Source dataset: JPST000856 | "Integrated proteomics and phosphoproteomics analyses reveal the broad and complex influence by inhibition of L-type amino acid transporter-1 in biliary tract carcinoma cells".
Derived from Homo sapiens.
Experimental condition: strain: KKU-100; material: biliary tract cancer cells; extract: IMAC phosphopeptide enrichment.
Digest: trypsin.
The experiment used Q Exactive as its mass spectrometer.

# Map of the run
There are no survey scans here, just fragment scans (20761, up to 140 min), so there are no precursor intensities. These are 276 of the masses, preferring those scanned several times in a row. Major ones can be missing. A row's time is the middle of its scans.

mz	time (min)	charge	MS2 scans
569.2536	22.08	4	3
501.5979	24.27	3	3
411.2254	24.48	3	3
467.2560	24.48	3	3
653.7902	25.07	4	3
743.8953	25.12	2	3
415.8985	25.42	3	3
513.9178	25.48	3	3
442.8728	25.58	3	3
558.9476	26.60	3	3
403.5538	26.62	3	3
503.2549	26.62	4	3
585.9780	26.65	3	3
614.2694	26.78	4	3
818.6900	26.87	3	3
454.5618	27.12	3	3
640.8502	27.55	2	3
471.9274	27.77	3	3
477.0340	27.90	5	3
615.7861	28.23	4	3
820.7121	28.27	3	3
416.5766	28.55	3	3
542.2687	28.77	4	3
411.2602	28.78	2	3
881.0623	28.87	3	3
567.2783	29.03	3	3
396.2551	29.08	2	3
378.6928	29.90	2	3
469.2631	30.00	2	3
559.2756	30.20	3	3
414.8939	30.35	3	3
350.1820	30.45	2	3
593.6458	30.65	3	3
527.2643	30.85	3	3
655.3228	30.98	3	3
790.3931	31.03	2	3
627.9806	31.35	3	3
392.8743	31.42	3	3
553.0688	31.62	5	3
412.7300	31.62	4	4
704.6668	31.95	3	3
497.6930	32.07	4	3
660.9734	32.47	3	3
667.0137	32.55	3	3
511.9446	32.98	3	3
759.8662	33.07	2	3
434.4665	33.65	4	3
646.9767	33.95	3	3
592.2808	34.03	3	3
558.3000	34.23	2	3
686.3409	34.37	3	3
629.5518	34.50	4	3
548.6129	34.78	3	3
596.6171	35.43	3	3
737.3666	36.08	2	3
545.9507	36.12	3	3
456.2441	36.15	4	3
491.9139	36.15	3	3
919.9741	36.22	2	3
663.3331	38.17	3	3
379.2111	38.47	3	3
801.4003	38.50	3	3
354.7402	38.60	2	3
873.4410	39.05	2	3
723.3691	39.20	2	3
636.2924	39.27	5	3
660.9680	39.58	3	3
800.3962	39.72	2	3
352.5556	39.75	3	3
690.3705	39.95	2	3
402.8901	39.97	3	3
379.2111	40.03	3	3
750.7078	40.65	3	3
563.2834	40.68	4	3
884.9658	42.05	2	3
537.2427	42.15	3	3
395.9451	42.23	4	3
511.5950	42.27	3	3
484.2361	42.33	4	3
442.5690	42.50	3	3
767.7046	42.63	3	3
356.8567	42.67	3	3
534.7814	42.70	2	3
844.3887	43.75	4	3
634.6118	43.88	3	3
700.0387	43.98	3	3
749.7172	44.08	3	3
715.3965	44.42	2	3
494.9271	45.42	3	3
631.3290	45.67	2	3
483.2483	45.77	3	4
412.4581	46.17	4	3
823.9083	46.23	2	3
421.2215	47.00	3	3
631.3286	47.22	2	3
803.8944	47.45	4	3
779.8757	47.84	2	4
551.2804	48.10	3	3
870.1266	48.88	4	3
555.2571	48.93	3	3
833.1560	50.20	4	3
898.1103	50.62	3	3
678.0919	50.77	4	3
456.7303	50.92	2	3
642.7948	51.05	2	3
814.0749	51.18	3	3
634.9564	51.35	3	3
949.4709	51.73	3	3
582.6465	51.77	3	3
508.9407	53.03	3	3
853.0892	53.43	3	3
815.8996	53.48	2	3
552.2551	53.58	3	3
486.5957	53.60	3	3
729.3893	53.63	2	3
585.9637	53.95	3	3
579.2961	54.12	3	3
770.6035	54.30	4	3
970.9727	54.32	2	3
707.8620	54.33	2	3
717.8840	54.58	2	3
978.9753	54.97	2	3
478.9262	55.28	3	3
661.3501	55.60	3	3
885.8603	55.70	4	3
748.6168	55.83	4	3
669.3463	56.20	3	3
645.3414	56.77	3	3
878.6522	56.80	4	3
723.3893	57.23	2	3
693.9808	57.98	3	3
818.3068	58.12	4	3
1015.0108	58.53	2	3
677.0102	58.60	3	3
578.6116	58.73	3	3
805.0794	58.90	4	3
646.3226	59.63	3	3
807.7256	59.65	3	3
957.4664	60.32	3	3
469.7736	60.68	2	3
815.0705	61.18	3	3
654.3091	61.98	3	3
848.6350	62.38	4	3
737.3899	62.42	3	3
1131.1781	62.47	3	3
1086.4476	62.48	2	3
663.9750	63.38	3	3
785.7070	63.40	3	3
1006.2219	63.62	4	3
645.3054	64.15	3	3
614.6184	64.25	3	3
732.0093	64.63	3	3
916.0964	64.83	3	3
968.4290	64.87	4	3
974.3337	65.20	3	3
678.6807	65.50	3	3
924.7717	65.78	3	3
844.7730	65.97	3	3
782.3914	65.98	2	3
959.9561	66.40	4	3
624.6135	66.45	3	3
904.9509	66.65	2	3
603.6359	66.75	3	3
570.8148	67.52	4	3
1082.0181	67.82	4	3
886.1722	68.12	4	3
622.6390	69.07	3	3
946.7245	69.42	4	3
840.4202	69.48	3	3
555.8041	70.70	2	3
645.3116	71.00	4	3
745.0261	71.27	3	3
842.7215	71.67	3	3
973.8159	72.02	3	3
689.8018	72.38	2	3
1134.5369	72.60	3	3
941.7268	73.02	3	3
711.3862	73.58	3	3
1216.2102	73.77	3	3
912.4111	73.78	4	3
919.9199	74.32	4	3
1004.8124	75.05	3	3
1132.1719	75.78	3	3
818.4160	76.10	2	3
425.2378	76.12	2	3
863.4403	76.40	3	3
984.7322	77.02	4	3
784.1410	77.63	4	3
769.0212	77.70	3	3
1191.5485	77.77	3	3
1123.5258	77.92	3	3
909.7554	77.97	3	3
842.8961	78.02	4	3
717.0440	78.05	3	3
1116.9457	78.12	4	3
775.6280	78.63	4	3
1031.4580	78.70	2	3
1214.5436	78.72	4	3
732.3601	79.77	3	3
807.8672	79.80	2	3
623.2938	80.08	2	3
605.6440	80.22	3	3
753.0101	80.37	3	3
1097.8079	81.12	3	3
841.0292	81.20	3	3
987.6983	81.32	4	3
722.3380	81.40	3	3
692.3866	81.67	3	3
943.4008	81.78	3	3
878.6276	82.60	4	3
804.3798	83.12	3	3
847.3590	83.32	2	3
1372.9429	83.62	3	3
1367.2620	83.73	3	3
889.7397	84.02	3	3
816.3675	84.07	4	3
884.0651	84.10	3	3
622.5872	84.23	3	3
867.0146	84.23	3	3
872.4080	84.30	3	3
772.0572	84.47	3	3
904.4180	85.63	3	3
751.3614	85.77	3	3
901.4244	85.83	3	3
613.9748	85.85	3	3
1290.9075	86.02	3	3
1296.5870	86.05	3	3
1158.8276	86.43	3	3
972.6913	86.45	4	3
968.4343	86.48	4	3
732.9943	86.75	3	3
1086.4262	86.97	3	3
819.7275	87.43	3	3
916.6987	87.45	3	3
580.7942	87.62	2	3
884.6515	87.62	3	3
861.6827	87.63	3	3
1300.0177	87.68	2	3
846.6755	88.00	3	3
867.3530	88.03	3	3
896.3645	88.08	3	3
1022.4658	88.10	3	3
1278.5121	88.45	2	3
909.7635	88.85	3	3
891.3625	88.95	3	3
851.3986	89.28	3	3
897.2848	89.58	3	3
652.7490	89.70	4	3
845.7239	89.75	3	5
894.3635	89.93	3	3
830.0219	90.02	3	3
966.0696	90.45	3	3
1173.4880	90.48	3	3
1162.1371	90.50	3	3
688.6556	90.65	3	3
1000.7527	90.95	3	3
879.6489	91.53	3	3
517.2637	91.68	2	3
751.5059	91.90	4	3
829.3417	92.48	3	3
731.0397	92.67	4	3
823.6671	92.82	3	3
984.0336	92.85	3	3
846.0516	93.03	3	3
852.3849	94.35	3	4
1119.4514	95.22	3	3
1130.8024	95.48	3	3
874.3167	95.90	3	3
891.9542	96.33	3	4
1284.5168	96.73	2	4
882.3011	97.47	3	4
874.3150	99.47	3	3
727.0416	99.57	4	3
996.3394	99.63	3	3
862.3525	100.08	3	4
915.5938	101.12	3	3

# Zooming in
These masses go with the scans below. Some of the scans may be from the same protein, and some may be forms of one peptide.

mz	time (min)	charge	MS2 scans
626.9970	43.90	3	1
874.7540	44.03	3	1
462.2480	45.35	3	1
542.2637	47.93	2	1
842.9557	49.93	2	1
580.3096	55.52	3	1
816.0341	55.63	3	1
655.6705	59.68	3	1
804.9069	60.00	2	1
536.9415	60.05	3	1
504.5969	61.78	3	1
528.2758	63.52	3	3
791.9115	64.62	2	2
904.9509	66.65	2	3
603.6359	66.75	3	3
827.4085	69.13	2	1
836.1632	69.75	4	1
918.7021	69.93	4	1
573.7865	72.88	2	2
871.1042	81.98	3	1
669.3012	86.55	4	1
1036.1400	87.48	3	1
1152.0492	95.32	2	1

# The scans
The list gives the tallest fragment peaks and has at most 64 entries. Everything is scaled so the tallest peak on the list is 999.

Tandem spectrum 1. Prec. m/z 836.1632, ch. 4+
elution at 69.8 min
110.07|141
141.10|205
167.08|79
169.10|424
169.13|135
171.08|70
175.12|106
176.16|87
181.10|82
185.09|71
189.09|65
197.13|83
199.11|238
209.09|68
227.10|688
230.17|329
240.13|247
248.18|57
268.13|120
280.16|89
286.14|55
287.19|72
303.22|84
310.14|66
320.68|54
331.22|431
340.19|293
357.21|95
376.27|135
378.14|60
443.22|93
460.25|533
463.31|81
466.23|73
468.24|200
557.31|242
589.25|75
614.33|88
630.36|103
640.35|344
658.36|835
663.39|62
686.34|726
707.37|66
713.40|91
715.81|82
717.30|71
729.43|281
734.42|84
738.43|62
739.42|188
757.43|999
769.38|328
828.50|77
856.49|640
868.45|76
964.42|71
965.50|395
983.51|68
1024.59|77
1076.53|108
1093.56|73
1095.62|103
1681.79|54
Putative peptide: [+229.1629]-TPETVVPAAPELQPSTSTDQPVT[+79.9663]PEPTSR (99%)
Marked peaks: int(PA-CO) 141.10 | int(PS-H2O) 167.08 | int(PA) 169.10 | int(VP-CO) 169.13 | int(ST-H2O) 171.08 | y1 175.12 | int(PT-H2O) 181.10 | int(PS) 185.09 | int(ST) 189.09 | int(VP) 197.13 | int(PT) 199.11 | int(PE-H2O) 209.09 | int(PE) 227.10 | intact tag 230.17 | int(PAA) 240.13 | int(PST-H2O) 268.13 | int(PST) 286.14 | a1 303.22 | b1 331.22 | int(PEL) 340.19 | int(PVT[+79.9663]) 378.14 | y4-NH3 443.22 | y4 460.25 | int(PAAPE) 466.23 | int(PELQ) 468.24 | b3 557.31 | int(PSTSTD) 589.25 | a4 630.36 | b4-H2O 640.35 | b4 658.36 | y6 686.34 | a5 729.43 | b5-H2O 739.42 | b5 757.43 | y7-H3PO4 769.38 | a6 828.50 | b6 856.49 | y8-H3PO4 868.45 | y9-H3PO4 965.50 | b8 1024.59 | y10-H3PO4 1093.56 | b9 1095.62 | y16-H3PO4 1681.79

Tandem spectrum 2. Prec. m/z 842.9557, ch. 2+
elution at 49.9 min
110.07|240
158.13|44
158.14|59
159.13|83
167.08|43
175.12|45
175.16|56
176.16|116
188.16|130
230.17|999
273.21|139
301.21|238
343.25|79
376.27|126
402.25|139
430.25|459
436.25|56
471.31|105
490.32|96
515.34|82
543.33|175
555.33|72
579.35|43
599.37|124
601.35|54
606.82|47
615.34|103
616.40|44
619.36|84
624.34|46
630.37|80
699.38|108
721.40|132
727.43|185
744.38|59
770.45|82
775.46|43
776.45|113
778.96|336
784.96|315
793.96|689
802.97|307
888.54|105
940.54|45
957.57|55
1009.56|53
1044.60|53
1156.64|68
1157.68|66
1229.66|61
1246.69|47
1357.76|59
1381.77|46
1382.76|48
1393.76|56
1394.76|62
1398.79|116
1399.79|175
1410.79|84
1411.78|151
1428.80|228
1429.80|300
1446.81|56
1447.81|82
Putative peptide: [+229.1629]-AEISS[+79.9663]IRENK[+229.1629] (99%)
Marked peaks: intact tag 230.17 | a1 273.21 | b1 301.21 | y1 376.27 | a2 402.25 | b2 430.25 | y2 490.32 | a3 515.34 | b3 543.33 | y8-H3PO4 2+ 579.35 | y3-H2O 601.35 | y3 619.36 | b4 630.37 | b5-H3PO4 699.38 | y4 775.46 | parent-H3PO4 2+ 793.96 | y5 888.54 | y6-H3PO4 957.57 | y7-H3PO4 1044.60 | y8-H3PO4 1157.68

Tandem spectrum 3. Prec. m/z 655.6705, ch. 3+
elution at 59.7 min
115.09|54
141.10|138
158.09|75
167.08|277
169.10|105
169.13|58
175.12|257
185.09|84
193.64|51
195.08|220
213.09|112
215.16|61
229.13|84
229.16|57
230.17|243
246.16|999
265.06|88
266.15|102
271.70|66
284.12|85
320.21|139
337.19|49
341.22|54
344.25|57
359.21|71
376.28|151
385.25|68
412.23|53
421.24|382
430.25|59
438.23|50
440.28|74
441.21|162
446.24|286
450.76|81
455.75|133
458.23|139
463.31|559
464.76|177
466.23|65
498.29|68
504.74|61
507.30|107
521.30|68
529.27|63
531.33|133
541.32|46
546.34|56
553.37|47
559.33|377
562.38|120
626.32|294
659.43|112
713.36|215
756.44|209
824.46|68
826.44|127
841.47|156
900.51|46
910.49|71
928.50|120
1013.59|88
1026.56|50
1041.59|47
Putative peptide: [+229.1629]-RALS[+79.9663]SDSILSPAPDAR (95%)
Marked peaks: int(PA-CO) 141.10 | y1-NH3 158.09 | int(SP-H2O) 167.08 | int(PA) 169.10 | y1 175.12 | int(SP) 185.09 | b1 2+ 193.64 | int(PD) 213.09 | y2-NH3 229.13 | b2 2+ 229.16 | intact tag 230.17 | y2 246.16 | int(PAP) 266.15 | int(APD) 284.12 | b4-H3PO4 2+ 320.21 | b6-H3PO4 2+ 421.24 | b2-NH3 440.28 | y4-NH3 441.21 | y4 458.23 | b7-H3PO4 2+ 464.76 | b7-H2O 2+ 504.74 | b8-H3PO4 2+ 521.30 | y5 529.27 | b3-NH3 553.37 | y6 626.32 | y7 713.36 | y8 826.44 | b6-H3PO4 841.47 | b7-H3PO4 928.50 | y10 1026.56 | b8-H3PO4 1041.59

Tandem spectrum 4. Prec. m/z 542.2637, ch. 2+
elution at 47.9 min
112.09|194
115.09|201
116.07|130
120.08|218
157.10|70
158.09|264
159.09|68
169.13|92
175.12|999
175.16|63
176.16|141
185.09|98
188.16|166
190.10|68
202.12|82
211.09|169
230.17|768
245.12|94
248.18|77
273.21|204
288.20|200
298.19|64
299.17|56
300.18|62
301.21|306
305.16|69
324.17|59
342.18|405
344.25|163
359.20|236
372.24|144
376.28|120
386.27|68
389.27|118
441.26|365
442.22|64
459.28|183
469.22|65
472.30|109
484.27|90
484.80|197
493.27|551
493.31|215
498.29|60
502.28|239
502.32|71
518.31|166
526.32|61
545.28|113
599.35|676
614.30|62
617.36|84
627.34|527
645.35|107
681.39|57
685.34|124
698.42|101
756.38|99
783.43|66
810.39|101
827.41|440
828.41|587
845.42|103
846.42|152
Putative peptide: [+229.1629]-AAS[+79.9663]WPSR (99%)
Marked peaks: immonium R-NH3 112.09 | y1-NH3 158.09 | immonium W 159.09 | y1 175.12 | intact tag 230.17 | y2-NH3 245.12 | a1 273.21 | b1 301.21 | y3-NH3 342.18 | a2 344.25 | y3 359.20 | b2 372.24 | b3-H3PO4 441.26 | parent-H3PO4 2+ 493.27 | y4 545.28 | y5-H3PO4 614.30 | b4-H3PO4 627.34 | y6-H3PO4 685.34

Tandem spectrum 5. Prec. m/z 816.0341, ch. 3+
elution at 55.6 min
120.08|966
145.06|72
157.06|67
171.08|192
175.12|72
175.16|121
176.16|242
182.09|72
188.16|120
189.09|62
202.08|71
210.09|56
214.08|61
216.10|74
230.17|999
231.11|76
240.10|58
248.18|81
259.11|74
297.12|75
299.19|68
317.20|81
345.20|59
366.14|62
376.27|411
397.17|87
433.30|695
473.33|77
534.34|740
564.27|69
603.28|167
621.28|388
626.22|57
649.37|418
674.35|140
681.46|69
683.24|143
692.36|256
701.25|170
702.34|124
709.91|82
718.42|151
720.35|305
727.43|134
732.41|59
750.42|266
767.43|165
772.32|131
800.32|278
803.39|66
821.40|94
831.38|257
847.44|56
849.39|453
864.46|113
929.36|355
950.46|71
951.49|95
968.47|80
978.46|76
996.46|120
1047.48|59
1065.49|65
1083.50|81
Putative peptide: [+229.1629]-SC[+57.0215]SGVEFSTS[+79.9663]GSSNTDTGK[+229.1629] (45%); else [+229.1629]-SC[+57.0215]SGVEFST[+79.9663]SGSSNTDTGK[+229.1629] (30%); else [+229.1629]-SC[+57.0215]SGVEFSTSGS[+79.9663]SNTDTGK[+229.1629] (15%); else [+229.1629]-SC[+57.0215]SGVEFS[+79.9663]TSGSSNTDTGK[+229.1629] (5%)
Positional isomers that this scan does not fully resolve.
Marked peaks (top candidate): immonium F 120.08 | int(SG) 145.06 | int(ST-H2O) 171.08 | int(ST) 189.09 | int(SN) 202.08 | int(NT) 216.10 | intact tag 230.17 | b1 317.20 | y1 376.27 | y2 433.30 | y3 534.34 | b3 564.27 | b4-H2O 603.28 | b4 621.28 | y4 649.37 | a5 692.36 | b5-H2O 702.34 | b5 720.35 | y5-H2O 732.41 | y5 750.42 | a6 821.40 | b6-H2O 831.38 | y6-NH3 847.44 | b6 849.39 | y6 864.46 | y7 951.49 | a7 968.47 | b7-H2O 978.46 | b7 996.46 | b8-H2O 1065.49 | b8 1083.50

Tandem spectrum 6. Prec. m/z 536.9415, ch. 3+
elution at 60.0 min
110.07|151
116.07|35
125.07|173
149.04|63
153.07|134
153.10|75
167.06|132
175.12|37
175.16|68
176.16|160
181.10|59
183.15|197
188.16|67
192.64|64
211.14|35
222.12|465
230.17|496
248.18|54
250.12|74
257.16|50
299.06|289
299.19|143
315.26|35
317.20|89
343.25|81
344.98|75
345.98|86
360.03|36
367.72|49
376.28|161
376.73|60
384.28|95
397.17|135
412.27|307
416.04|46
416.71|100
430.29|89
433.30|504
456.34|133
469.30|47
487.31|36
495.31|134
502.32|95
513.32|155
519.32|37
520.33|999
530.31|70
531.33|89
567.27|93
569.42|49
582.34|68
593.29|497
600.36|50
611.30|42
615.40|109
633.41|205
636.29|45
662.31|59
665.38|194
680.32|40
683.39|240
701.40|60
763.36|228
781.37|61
Putative peptide: [+229.1629]-S[+79.9663]ITST[+79.9663]PLSGK[+229.1629] (80%); else [+229.1629]-SIT[+79.9663]ST[+79.9663]PLSGK[+229.1629] (10%)
Positional isomers that this scan does not fully resolve.
Marked peaks (top candidate): intact tag 230.17 | y1 376.28 | b1 397.17 | b2-H3PO4 412.27 | y2 433.30 | y3-H2O 502.32 | b3-H3PO4 513.32 | y3 520.33 | b3-H2O 593.29 | b4-H3PO4 600.36 | b3 611.30 | y4-H2O 615.40 | y4 633.41 | b4-H2O 680.32 | b5-H3PO4 781.37

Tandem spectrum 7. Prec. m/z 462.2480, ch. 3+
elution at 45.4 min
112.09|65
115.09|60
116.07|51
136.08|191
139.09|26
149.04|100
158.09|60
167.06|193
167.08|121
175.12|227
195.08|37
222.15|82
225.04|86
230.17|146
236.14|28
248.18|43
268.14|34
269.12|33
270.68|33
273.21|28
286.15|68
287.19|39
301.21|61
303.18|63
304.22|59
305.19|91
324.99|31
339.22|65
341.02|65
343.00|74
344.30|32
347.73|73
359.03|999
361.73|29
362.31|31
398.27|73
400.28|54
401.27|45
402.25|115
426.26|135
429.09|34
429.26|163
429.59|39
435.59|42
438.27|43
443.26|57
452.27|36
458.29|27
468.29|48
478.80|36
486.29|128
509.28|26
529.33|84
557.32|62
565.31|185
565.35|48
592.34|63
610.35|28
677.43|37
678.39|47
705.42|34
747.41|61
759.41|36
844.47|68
Putative peptide: [+229.1629]-GRPS[+79.9663]LYVQR (99%)
Marked peaks: immonium R-NH3 112.09 | immonium Y 136.08 | y1-NH3 158.09 | y1 175.12 | b2 2+ 222.15 | intact tag 230.17 | b3 2+ 270.68 | y2-NH3 286.15 | b1 287.19 | y2 303.18 | b4-H3PO4 2+ 305.19 | b5-H3PO4 2+ 361.73 | y3 402.25 | b2-NH3 426.26 | parent-H3PO4 3+ 429.59 | b6-H3PO4 2+ 443.26 | y4 565.31 | y5 678.39 | y6-H3PO4 747.41 | y7-H3PO4 844.47

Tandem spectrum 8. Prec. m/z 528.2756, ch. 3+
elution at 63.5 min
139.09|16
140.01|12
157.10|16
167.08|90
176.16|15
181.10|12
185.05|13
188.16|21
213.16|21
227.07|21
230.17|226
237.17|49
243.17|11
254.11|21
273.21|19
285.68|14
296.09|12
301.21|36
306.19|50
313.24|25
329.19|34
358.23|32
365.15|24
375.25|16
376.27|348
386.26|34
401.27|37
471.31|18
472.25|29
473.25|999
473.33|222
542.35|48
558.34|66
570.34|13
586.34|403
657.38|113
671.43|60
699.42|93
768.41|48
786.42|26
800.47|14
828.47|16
Putative peptide: [+229.1629]-AGDLLEDS[+79.9663]PK[+229.1629] (99%)
Marked peaks: intact tag 230.17 | y2 2+ 237.17 | a1 273.21 | b1 301.21 | y4-H3PO4 2+ 329.19 | b2 358.23 | y1 376.27 | b3 473.25 | y2 473.33 | y3-H3PO4 542.35 | a4 558.34 | b4 586.34 | y4-H3PO4 657.38 | a5 671.43 | b5 699.42 | y5-H3PO4 786.42 | a6 800.47 | b6 828.47

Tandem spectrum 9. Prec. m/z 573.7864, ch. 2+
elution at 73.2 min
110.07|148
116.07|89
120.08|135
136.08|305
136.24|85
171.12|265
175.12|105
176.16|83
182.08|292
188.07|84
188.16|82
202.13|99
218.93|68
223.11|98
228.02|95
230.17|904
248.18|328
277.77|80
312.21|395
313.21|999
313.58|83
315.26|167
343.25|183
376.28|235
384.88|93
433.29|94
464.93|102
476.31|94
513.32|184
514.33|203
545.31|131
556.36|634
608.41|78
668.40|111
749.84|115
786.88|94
Putative peptide: no peptide assigned

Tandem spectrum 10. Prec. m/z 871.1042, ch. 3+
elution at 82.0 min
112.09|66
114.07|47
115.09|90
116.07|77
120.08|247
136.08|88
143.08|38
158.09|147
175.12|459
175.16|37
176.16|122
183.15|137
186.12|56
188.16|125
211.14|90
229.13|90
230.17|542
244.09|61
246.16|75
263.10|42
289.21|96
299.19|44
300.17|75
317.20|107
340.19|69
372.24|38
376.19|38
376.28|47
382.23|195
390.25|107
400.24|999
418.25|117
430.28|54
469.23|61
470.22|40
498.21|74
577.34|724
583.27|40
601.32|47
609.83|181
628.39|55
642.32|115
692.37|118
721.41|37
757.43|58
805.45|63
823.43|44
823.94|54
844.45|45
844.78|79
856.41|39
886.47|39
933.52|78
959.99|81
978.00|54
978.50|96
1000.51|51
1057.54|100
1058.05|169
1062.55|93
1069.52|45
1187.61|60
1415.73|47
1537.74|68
Putative peptide: [+229.1629]-ST[+79.9663]PLEENVVDREQIDFLAAR (95%)
Marked peaks: immonium R-NH3 112.09 | int(AA-CO) 115.09 | immonium F 120.08 | int(AA) 143.08 | y1-NH3 158.09 | y1 175.12 | int(PL-CO) 183.15 | int(PL) 211.14 | y2-NH3 229.13 | intact tag 230.17 | int(EN) 244.09 | y2 246.16 | int(DF) 263.10 | a1 289.21 | y3-NH3 300.17 | b1 317.20 | int(PLE) 340.19 | int(IDF) 376.19 | b2-H3PO4 400.24 | y4 430.28 | int(PLEE) 469.23 | a2 470.22 | b2 498.21 | y5 577.34 | int(PLEEN) 583.27 | y10-NH3 2+ 601.32 | y10 2+ 609.83 | y6 692.37 | y7 805.45 | y14 2+ 823.43 | y14 2+ M+1 823.94 | y8 933.52 | y17-NH3 2+ 1000.51 | y18 2+ 1057.54 | y18 2+ M+1 1058.05 | y9 1062.55 | y12-NH3 1415.73

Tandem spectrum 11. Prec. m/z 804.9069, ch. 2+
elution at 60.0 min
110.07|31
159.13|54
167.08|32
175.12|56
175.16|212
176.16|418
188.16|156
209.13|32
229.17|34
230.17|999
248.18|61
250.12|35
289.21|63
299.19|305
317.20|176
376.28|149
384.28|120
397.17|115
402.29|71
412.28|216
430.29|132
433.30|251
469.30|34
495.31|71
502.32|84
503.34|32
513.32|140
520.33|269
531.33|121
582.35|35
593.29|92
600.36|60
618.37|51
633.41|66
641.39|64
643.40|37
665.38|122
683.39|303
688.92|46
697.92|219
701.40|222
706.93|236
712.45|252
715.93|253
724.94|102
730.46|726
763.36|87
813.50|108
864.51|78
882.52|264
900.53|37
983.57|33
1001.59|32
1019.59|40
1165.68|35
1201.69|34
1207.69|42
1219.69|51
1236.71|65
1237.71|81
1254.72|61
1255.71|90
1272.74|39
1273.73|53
Putative peptide: [+229.1629]-S[+79.9663]ITST[+79.9663]PLSGK[+229.1629] (80%); else [+229.1629]-SIT[+79.9663]ST[+79.9663]PLSGK[+229.1629] (5%); else [+229.1629]-SITS[+79.9663]T[+79.9663]PLSGK[+229.1629] (5%)
Positional isomers that this scan does not fully resolve.
Marked peaks (top candidate): intact tag 230.17 | y1 376.28 | b1 397.17 | b2-H3PO4 412.28 | y2 433.30 | y3-H2O 502.32 | b3-H3PO4 513.32 | y3 520.33 | b3-H2O 593.29 | b4-H3PO4 600.36 | y4 633.41 | y5-H2O 712.45 | y5 730.46 | y6-H3PO4 813.50 | y7-H3PO4 900.53 | y8-H3PO4 1001.59

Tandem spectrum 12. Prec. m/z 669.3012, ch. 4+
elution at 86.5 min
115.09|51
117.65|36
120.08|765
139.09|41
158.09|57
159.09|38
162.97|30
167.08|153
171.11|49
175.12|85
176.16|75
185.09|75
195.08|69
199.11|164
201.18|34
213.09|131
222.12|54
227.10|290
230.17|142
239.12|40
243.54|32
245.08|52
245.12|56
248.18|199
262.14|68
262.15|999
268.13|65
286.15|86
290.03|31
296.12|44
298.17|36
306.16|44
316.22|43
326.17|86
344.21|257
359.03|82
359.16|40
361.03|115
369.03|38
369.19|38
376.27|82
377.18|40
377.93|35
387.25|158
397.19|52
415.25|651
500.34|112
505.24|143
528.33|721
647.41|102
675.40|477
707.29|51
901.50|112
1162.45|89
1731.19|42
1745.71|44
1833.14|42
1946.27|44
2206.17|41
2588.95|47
Putative peptide: [+229.1629]-NALFPEVFS[+79.9663]PTPDENSDQN[+0.9840]SR (90%)
Marked peaks: immonium F 120.08 | y1-NH3 158.09 | int(PT-CO) 171.11 | y1 175.12 | int(PD-CO) 185.09 | int(PT) 199.11 | int(PD) 213.09 | int(PE) 227.10 | intact tag 230.17 | int(DE) 245.08 | y2-NH3 245.12 | y2 262.15 | a1 316.22 | int(PEV) 326.17 | b1 344.21 | y3-H2O 359.16 | y3 377.18 | a2 387.25 | b2 415.25 | a3 500.34 | y4 505.24 | b3 528.33 | a4 647.41 | b4 675.40 | y6 707.29 | b6 901.50 | y10 1162.45

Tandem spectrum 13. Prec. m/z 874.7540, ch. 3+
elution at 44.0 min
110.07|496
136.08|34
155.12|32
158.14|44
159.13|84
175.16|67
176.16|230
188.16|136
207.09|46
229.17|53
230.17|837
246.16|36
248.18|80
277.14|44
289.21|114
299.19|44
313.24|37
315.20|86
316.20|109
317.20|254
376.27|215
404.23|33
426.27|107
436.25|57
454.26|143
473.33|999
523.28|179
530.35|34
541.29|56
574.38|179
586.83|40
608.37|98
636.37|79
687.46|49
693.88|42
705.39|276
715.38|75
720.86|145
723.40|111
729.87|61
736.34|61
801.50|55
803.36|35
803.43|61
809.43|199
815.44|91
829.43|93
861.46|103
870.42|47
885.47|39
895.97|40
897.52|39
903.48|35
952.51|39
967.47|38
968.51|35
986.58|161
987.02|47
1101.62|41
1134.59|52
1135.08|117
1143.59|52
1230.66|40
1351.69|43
Putative peptide: [+229.1629]-SHS[+79.9663]LS[+79.9663]PTHREDGQNITPK[+229.1629] (75%); else [+229.1629]-SHS[+79.9663]LSPT[+79.9663]HREDGQNITPK[+229.1629] (15%); else [+229.1629]-SHSLS[+79.9663]PT[+79.9663]HREDGQNITPK[+229.1629] (5%)
Positional isomers that this scan does not fully resolve.
Marked peaks (top candidate): immonium H 110.07 | intact tag 230.17 | a1 289.21 | b1 317.20 | y1 376.27 | a2 426.27 | b2-H2O 436.25 | b2 454.26 | y2 473.33 | b3-H3PO4 523.28 | y3 574.38 | b4-H3PO4 636.37 | y4 687.46 | y10 2+ 693.88 | int(PTHRED) 736.34 | y5 801.50 | b5-H3PO4 803.36 | y13 2+ 861.46 | y14-H3PO4 2+ 895.97 | y15-H3PO4 2+ 952.51 | y7 986.58 | y8 1101.62 | y9 1230.66

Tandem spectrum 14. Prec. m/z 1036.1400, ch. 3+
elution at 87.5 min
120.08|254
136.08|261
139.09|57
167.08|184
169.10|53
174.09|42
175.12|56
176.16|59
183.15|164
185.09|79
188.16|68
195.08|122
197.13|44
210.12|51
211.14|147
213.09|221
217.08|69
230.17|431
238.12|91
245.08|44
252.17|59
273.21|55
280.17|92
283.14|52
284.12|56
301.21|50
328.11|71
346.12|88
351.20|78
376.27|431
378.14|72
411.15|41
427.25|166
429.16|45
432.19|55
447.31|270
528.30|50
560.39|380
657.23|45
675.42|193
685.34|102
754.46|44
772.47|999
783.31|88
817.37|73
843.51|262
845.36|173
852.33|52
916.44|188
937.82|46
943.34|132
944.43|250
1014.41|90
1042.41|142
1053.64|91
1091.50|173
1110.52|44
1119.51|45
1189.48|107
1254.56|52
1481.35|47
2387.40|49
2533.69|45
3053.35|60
Putative peptide: not identified

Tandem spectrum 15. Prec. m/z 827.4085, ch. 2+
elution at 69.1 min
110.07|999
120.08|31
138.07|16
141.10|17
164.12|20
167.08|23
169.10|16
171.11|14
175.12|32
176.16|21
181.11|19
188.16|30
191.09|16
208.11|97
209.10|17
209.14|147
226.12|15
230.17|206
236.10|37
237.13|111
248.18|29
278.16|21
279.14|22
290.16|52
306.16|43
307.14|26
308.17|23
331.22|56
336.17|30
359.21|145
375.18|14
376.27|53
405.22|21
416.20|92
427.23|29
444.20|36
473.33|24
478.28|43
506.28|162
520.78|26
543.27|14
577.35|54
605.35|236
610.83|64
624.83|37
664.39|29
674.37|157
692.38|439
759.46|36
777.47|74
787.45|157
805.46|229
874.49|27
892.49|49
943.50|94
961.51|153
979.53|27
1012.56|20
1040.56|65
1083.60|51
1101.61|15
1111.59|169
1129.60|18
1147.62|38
Putative peptide: [+229.1629]-EFVSISS[+79.9663]PAHVAT (85%); else [+229.1629]-EFVSISSPAHVAT[+79.9663] (10%)
Positional isomers that this scan does not fully resolve.
Marked peaks (top candidate): immonium H 110.07 | immonium F 120.08 | int(PA-CO) 141.10 | int(PA) 169.10 | int(VA) 171.11 | int(AH-CO) 181.11 | int(AH) 209.10 | int(HV-CO) 209.14 | intact tag 230.17 | int(HV) 237.13 | int(PAH) 306.16 | int(AHV) 308.17 | a1 331.22 | b1 359.21 | int(PAHV) 405.22 | y4 427.23 | a2 478.28 | b2 506.28 | a3 577.35 | b3 605.35 | a4 664.39 | b4-H2O 674.37 | b4 692.38 | a5 777.47 | b5-H2O 787.45 | b5 805.46 | b6-H2O 874.49 | b6 892.49 | b7-H3PO4 961.51 | b9-H3PO4 1129.60

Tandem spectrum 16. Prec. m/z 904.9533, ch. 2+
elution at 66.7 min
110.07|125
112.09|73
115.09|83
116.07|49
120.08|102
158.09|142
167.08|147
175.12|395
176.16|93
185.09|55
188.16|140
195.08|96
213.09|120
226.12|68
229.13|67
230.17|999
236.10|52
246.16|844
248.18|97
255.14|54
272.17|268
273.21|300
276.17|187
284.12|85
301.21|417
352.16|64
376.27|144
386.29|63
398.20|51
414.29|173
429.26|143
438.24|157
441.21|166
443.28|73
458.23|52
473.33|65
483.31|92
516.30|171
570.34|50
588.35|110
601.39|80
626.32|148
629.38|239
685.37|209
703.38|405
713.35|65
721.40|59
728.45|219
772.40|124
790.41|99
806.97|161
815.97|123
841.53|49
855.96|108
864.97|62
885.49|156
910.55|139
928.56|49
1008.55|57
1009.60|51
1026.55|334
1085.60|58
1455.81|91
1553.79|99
Relative to scan 3, this peptide measures about 156.10 Da lighter. The peaks in common include that scan's y1, y2, y4 and y6.
Putative peptide: [+229.1629]-ALSSDSILS[+79.9663]PAPDAR (50%); else [+229.1629]-ALSSDS[+79.9663]ILSPAPDAR (45%)
Positional isomers that this scan does not fully resolve.
Marked peaks (top candidate): immonium R-NH3 112.09 | y1-NH3 158.09 | y1 175.12 | int(PD-CO) 185.09 | int(PD) 213.09 | y2-NH3 229.13 | intact tag 230.17 | y2 246.16 | a1 273.21 | int(APD) 284.12 | b1 301.21 | a2 386.29 | b2 414.29 | y4-NH3 441.21 | y4 458.23 | a3 473.33 | b3-H2O 483.31 | b4-H2O 570.34 | b4 588.35 | y6 626.32 | b5-H2O 685.37 | b5 703.38 | b6-H2O 772.40 | b6 790.41 | parent-H3PO4 2+ 855.96 | b7-H2O 885.49 | y10-H3PO4 1008.55 | b9-H3PO4 1085.60

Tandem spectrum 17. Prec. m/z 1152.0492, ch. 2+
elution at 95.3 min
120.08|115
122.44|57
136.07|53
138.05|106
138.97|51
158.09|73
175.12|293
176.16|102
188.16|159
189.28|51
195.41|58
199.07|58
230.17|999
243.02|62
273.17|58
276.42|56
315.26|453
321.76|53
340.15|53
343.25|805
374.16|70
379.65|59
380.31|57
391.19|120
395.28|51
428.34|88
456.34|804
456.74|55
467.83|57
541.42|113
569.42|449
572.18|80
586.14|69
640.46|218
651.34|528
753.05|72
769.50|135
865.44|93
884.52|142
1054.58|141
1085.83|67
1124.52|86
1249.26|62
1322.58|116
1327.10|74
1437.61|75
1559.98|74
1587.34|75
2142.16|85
Putative peptide: [+229.1629]-LLLAEDS[+79.9663]EEEVDFLSER (99%)
Marked peaks: immonium F 120.08 | y1-NH3 158.09 | y1 175.12 | intact tag 230.17 | a1 315.26 | b1 343.25 | y3-NH3 374.16 | y3 391.19 | a2 428.34 | b2 456.34 | a3 541.42 | b3 569.42 | b4 640.46 | y5 651.34 | b5 769.50 | y7 865.44 | b6 884.52

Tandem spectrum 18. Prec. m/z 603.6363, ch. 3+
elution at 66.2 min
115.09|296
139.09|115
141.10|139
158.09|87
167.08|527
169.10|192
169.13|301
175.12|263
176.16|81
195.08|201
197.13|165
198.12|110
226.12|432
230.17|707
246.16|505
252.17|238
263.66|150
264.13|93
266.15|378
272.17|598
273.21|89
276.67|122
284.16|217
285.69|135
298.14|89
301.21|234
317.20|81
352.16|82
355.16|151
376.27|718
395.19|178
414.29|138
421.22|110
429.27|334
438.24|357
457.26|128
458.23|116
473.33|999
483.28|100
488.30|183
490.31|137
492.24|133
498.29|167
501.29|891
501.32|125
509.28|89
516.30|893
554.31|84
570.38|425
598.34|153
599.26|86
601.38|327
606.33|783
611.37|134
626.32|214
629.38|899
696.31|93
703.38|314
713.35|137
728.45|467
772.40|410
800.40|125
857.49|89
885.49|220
Compared with scan 3, this peptide measures about 156.10 Da lighter. Recurring here: scan 3's y1, y2, y4, y6 and y7.
Putative peptide: [+229.1629]-ALSSDS[+79.9663]ILSPAPDAR (90%)
Marked peaks: y1-NH3 158.09 | y1 175.12 | intact tag 230.17 | y2 246.16 | int(PAP) 266.15 | a1 273.21 | b1 301.21 | int(APDA) 355.16 | b2 414.29 | y4 458.23 | a3 473.33 | b3 501.32 | y6 626.32 | b5 703.38 | y7 713.35 | b6-H3PO4 772.40 | b7-H3PO4 885.49

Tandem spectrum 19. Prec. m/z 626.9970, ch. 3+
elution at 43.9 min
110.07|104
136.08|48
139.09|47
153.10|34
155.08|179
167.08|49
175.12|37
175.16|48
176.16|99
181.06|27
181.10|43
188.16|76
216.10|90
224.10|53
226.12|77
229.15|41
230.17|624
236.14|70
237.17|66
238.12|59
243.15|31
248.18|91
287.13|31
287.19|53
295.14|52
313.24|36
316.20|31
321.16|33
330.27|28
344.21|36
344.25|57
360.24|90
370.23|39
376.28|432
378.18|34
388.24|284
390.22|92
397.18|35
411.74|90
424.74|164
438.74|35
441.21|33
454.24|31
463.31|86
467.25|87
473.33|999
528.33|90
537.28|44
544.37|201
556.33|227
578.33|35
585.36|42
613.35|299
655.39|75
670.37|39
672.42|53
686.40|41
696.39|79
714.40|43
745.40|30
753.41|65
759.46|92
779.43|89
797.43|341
Putative peptide: [+229.1629]-GTPAGTT[+79.9663]PGASQAPK[+229.1629] (98%)
Marked peaks: int(PG) 155.08 | int(SQ) 216.10 | int(PAG) 226.12 | intact tag 230.17 | y2 2+ 237.17 | int(ASQ) 287.13 | b1 287.19 | a2 360.24 | b2-H2O 370.23 | y1 376.28 | b2 388.24 | int(PGASQ) 441.21 | y2 473.33 | a4 528.33 | y3 544.37 | b4 556.33 | a5 585.36 | b5 613.35 | y4-NH3 655.39 | y4 672.42 | a6 686.40 | b6-H2O 696.39 | b6 714.40 | y5 759.46 | b7-H3PO4 797.43

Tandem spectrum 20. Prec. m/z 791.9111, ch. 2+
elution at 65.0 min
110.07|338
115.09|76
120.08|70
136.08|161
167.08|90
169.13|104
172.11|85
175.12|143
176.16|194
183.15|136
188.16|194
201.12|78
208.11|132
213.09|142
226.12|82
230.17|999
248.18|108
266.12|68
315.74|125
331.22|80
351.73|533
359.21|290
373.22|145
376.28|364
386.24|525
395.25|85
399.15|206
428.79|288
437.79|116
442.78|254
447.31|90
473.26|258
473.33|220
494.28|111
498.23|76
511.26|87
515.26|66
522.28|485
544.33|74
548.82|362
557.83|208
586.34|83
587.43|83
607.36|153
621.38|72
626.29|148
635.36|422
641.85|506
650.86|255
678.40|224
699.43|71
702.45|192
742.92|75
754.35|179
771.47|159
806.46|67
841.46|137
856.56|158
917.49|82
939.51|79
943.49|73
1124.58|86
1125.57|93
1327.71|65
Same neutral mass as scan 8, at another charge. The peaks in common include scan 8's b3, b4, b5, y1 and y2.
Putative peptide: [+229.1629]-AGDLLEDS[+79.9663]PK[+229.1629] (90%)
Marked peaks: intact tag 230.17 | y1 376.28 | b3 473.26 | y2 473.33 | b4 586.34 | b5 699.43 | parent-H3PO4 2+ 742.92 | b7 943.49

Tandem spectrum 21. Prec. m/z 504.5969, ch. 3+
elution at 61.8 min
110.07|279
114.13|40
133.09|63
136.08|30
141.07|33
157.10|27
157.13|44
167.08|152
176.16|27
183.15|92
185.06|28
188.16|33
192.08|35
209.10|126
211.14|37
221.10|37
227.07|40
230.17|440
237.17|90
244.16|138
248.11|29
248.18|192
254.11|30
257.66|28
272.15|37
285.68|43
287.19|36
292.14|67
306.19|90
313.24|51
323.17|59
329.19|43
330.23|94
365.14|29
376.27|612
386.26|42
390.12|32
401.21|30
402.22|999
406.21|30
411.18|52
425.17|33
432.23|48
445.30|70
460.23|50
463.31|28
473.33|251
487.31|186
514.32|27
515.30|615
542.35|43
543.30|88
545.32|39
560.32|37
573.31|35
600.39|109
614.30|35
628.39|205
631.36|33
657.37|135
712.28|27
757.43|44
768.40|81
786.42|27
Relative to scan 8, the neutral mass is about 71.04 Da lighter. The peaks in common include scan 8's y1, y2 and y2 2+. Moved by the same mass: that scan's b2 to 287.19 (b1 here), b3 to 402.22 (b2 here), b4 to 515.30 (b3 here), b5 to 628.39 (b4 here), b6 to 757.43 (b5 here).
Putative peptide: [+229.1629]-GDLLEDS[+79.9663]PK[+229.1629] (99%)
Marked peaks: intact tag 230.17 | y2 2+ 237.17 | b1 287.19 | y4-H3PO4 2+ 329.19 | y1 376.27 | b2 402.22 | y2 473.33 | a3 487.31 | b3 515.30 | y3-H3PO4 542.35 | a4 600.39 | b4 628.39 | y4-H3PO4 657.37 | b5 757.43 | y5-H3PO4 786.42

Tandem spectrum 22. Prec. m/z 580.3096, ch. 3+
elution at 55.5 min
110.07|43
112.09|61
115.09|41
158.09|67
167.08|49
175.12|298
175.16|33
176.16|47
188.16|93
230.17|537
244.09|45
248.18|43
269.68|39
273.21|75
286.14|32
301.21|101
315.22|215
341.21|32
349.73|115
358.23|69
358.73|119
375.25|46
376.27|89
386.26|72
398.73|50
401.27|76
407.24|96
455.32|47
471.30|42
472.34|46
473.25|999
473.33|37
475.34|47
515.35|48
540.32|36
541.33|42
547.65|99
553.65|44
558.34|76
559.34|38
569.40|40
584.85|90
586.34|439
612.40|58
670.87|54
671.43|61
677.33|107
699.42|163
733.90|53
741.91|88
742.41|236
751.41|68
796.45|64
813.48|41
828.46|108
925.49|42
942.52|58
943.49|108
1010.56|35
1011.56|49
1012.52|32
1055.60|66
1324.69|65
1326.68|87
Relative to scan 20, the neutral mass is about 156.10 Da heavier. Recurring here: that scan's b3, b4, b5 and b7.
Putative peptide: [+229.1629]-AGDLLEDS[+79.9663]PK[+229.1629]R (99%)
Marked peaks: immonium R-NH3 112.09 | y1-NH3 158.09 | y1 175.12 | intact tag 230.17 | a1 273.21 | int(GDL) 286.14 | b1 301.21 | y3 2+ 315.22 | y4-H3PO4 2+ 349.73 | b2 358.23 | y5-H3PO4 2+ 407.24 | int(PK[+229.1629]) 455.32 | b3 473.25 | y2-NH3 515.35 | parent-H3PO4 3+ 547.65 | a4 558.34 | y8-H3PO4 2+ 584.85 | b4 586.34 | y3-NH3 612.40 | y10-H3PO4 2+ 670.87 | a5 671.43 | b5 699.42 | y5-H3PO4 813.48 | b6 828.46 | y6-H3PO4 942.52 | b7 943.49 | b8-H3PO4 1012.52 | y7-H3PO4 1055.60

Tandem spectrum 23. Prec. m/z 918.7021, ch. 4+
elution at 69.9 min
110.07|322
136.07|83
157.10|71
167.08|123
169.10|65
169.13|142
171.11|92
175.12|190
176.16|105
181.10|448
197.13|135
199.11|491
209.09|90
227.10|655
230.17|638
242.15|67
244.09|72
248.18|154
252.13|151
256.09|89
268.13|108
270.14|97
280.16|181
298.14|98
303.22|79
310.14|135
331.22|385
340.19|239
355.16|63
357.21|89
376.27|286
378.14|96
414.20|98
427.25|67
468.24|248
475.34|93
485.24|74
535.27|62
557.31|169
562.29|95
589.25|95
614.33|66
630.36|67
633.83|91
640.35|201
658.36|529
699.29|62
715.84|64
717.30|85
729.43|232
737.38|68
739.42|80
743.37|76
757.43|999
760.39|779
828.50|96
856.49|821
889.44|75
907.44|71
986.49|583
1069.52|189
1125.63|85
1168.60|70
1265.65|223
Putative peptide: [+229.1629]-TPETVVPTAPELQPSTSTDQPVT[+79.9663]PEPTSQATR (90%)
Marked peaks: int(AP) 169.10 | int(VP-CO) 169.13 | int(PT-CO) 171.11 | y1 175.12 | int(PT-H2O) 181.10 | int(VP) 197.13 | int(PT) 199.11 | int(PE-H2O) 209.09 | int(PE) 227.10 | intact tag 230.17 | int(LQ) 242.15 | int(DQ) 244.09 | int(PTA-H2O) 252.13 | int(PTA) 270.14 | int(APE) 298.14 | a1 303.22 | b1 331.22 | int(PEL) 340.19 | int(PVT[+79.9663]) 378.14 | int(QPST) 414.20 | int(PELQ) 468.24 | y9-NH3 2+ 485.24 | y10-H3PO4 2+ 535.27 | b3 557.31 | y5 562.29 | int(PSTSTD) 589.25 | a4 630.36 | b4-H2O 640.35 | b4 658.36 | a5 729.43 | b5-H2O 739.42 | y7-NH3 743.37 | b5 757.43 | y7 760.39 | a6 828.50 | b6 856.49 | y8 889.44 | y9 986.49 | y10-H3PO4 1069.52 | b9 1125.63 | y11-H3PO4 1168.60 | y12-H3PO4 1265.65

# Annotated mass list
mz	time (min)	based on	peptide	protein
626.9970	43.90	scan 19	[+229.1629]-GTPAGTT[+79.9663]PGASQAPK[+229.1629]	MISP
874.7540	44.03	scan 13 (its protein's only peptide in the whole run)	[+229.1629]-SHS[+79.9663]LS[+79.9663]PTHREDGQNITPK[+229.1629] (site uncertain)	CEP112 (rests on one peptide)
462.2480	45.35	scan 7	[+229.1629]-GRPS[+79.9663]LYVQR	MISP
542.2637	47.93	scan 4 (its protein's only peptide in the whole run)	[+229.1629]-AAS[+79.9663]WPSR	ATP7B (rests on one peptide)
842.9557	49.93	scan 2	[+229.1629]-AEISS[+79.9663]IRENK[+229.1629]	RAI14
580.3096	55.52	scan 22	[+229.1629]-AGDLLEDS[+79.9663]PK[+229.1629]R	HDGF
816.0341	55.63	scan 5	[+229.1629]-SC[+57.0215]SGVEFSTS[+79.9663]GSSNTDTGK[+229.1629] (site uncertain)	VDAC2
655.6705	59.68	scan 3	[+229.1629]-RALS[+79.9663]SDSILSPAPDAR	MISP
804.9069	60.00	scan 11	[+229.1629]-S[+79.9663]ITST[+79.9663]PLSGK[+229.1629] (site uncertain)	RAI14
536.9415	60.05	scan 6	[+229.1629]-S[+79.9663]ITST[+79.9663]PLSGK[+229.1629] (site uncertain)	RAI14
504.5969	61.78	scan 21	[+229.1629]-GDLLEDS[+79.9663]PK[+229.1629]	HDGF
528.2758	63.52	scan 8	[+229.1629]-AGDLLEDS[+79.9663]PK[+229.1629]	HDGF
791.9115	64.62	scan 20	[+229.1629]-AGDLLEDS[+79.9663]PK[+229.1629]	HDGF
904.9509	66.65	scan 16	[+229.1629]-ALSSDSILS[+79.9663]PAPDAR (site uncertain)	MISP
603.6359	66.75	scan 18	[+229.1629]-ALSSDS[+79.9663]ILSPAPDAR	MISP
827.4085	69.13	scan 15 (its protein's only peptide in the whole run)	[+229.1629]-EFVSISS[+79.9663]PAHVAT (site uncertain)	CBL (rests on one peptide)
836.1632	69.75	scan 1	[+229.1629]-TPETVVPAAPELQPSTSTDQPVT[+79.9663]PEPTSR	MDC1
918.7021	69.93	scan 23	[+229.1629]-TPETVVPTAPELQPSTSTDQPVT[+79.9663]PEPTSQATR	MDC1
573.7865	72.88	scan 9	unlabelled	-
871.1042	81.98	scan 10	[+229.1629]-ST[+79.9663]PLEENVVDREQIDFLAAR	MISP
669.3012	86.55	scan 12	[+229.1629]-NALFPEVFS[+79.9663]PTPDENSDQN[+0.9840]SR	MISP
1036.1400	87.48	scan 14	unlabelled	-
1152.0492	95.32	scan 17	[+229.1629]-LLLAEDS[+79.9663]EEEVDFLSER	MDC1

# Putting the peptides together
- Scans 1, 17 and 23: 3 peptides of Mediator of DNA damage checkpoint protein 1 (MDC1, Q14676). These scans cover residues 162-178, 1444-1475 and 1526-1554 of its 2089 residues.
- Scans 2, 6 and 11: 2 peptides of Ankycorbin (RAI14, Q9P0K7). These scans cover residues 293-302 and 314-323 of its 980 residues.
- Scans 3, 7, 10, 12, 16, 18 and 19: 6 peptides of Mitotic interactor and substrate of PLK1 (MISP, Q8IVT2). These scans cover residues 178-197, 218-232, 345-353, 391-406 and 567-587 of its 679 residues.
- Scans 8, 20, 21 and 22: 3 peptides of Hepatoma-derived growth factor (HDGF, P51858). These scans cover residues 158-168 of its 240 residues.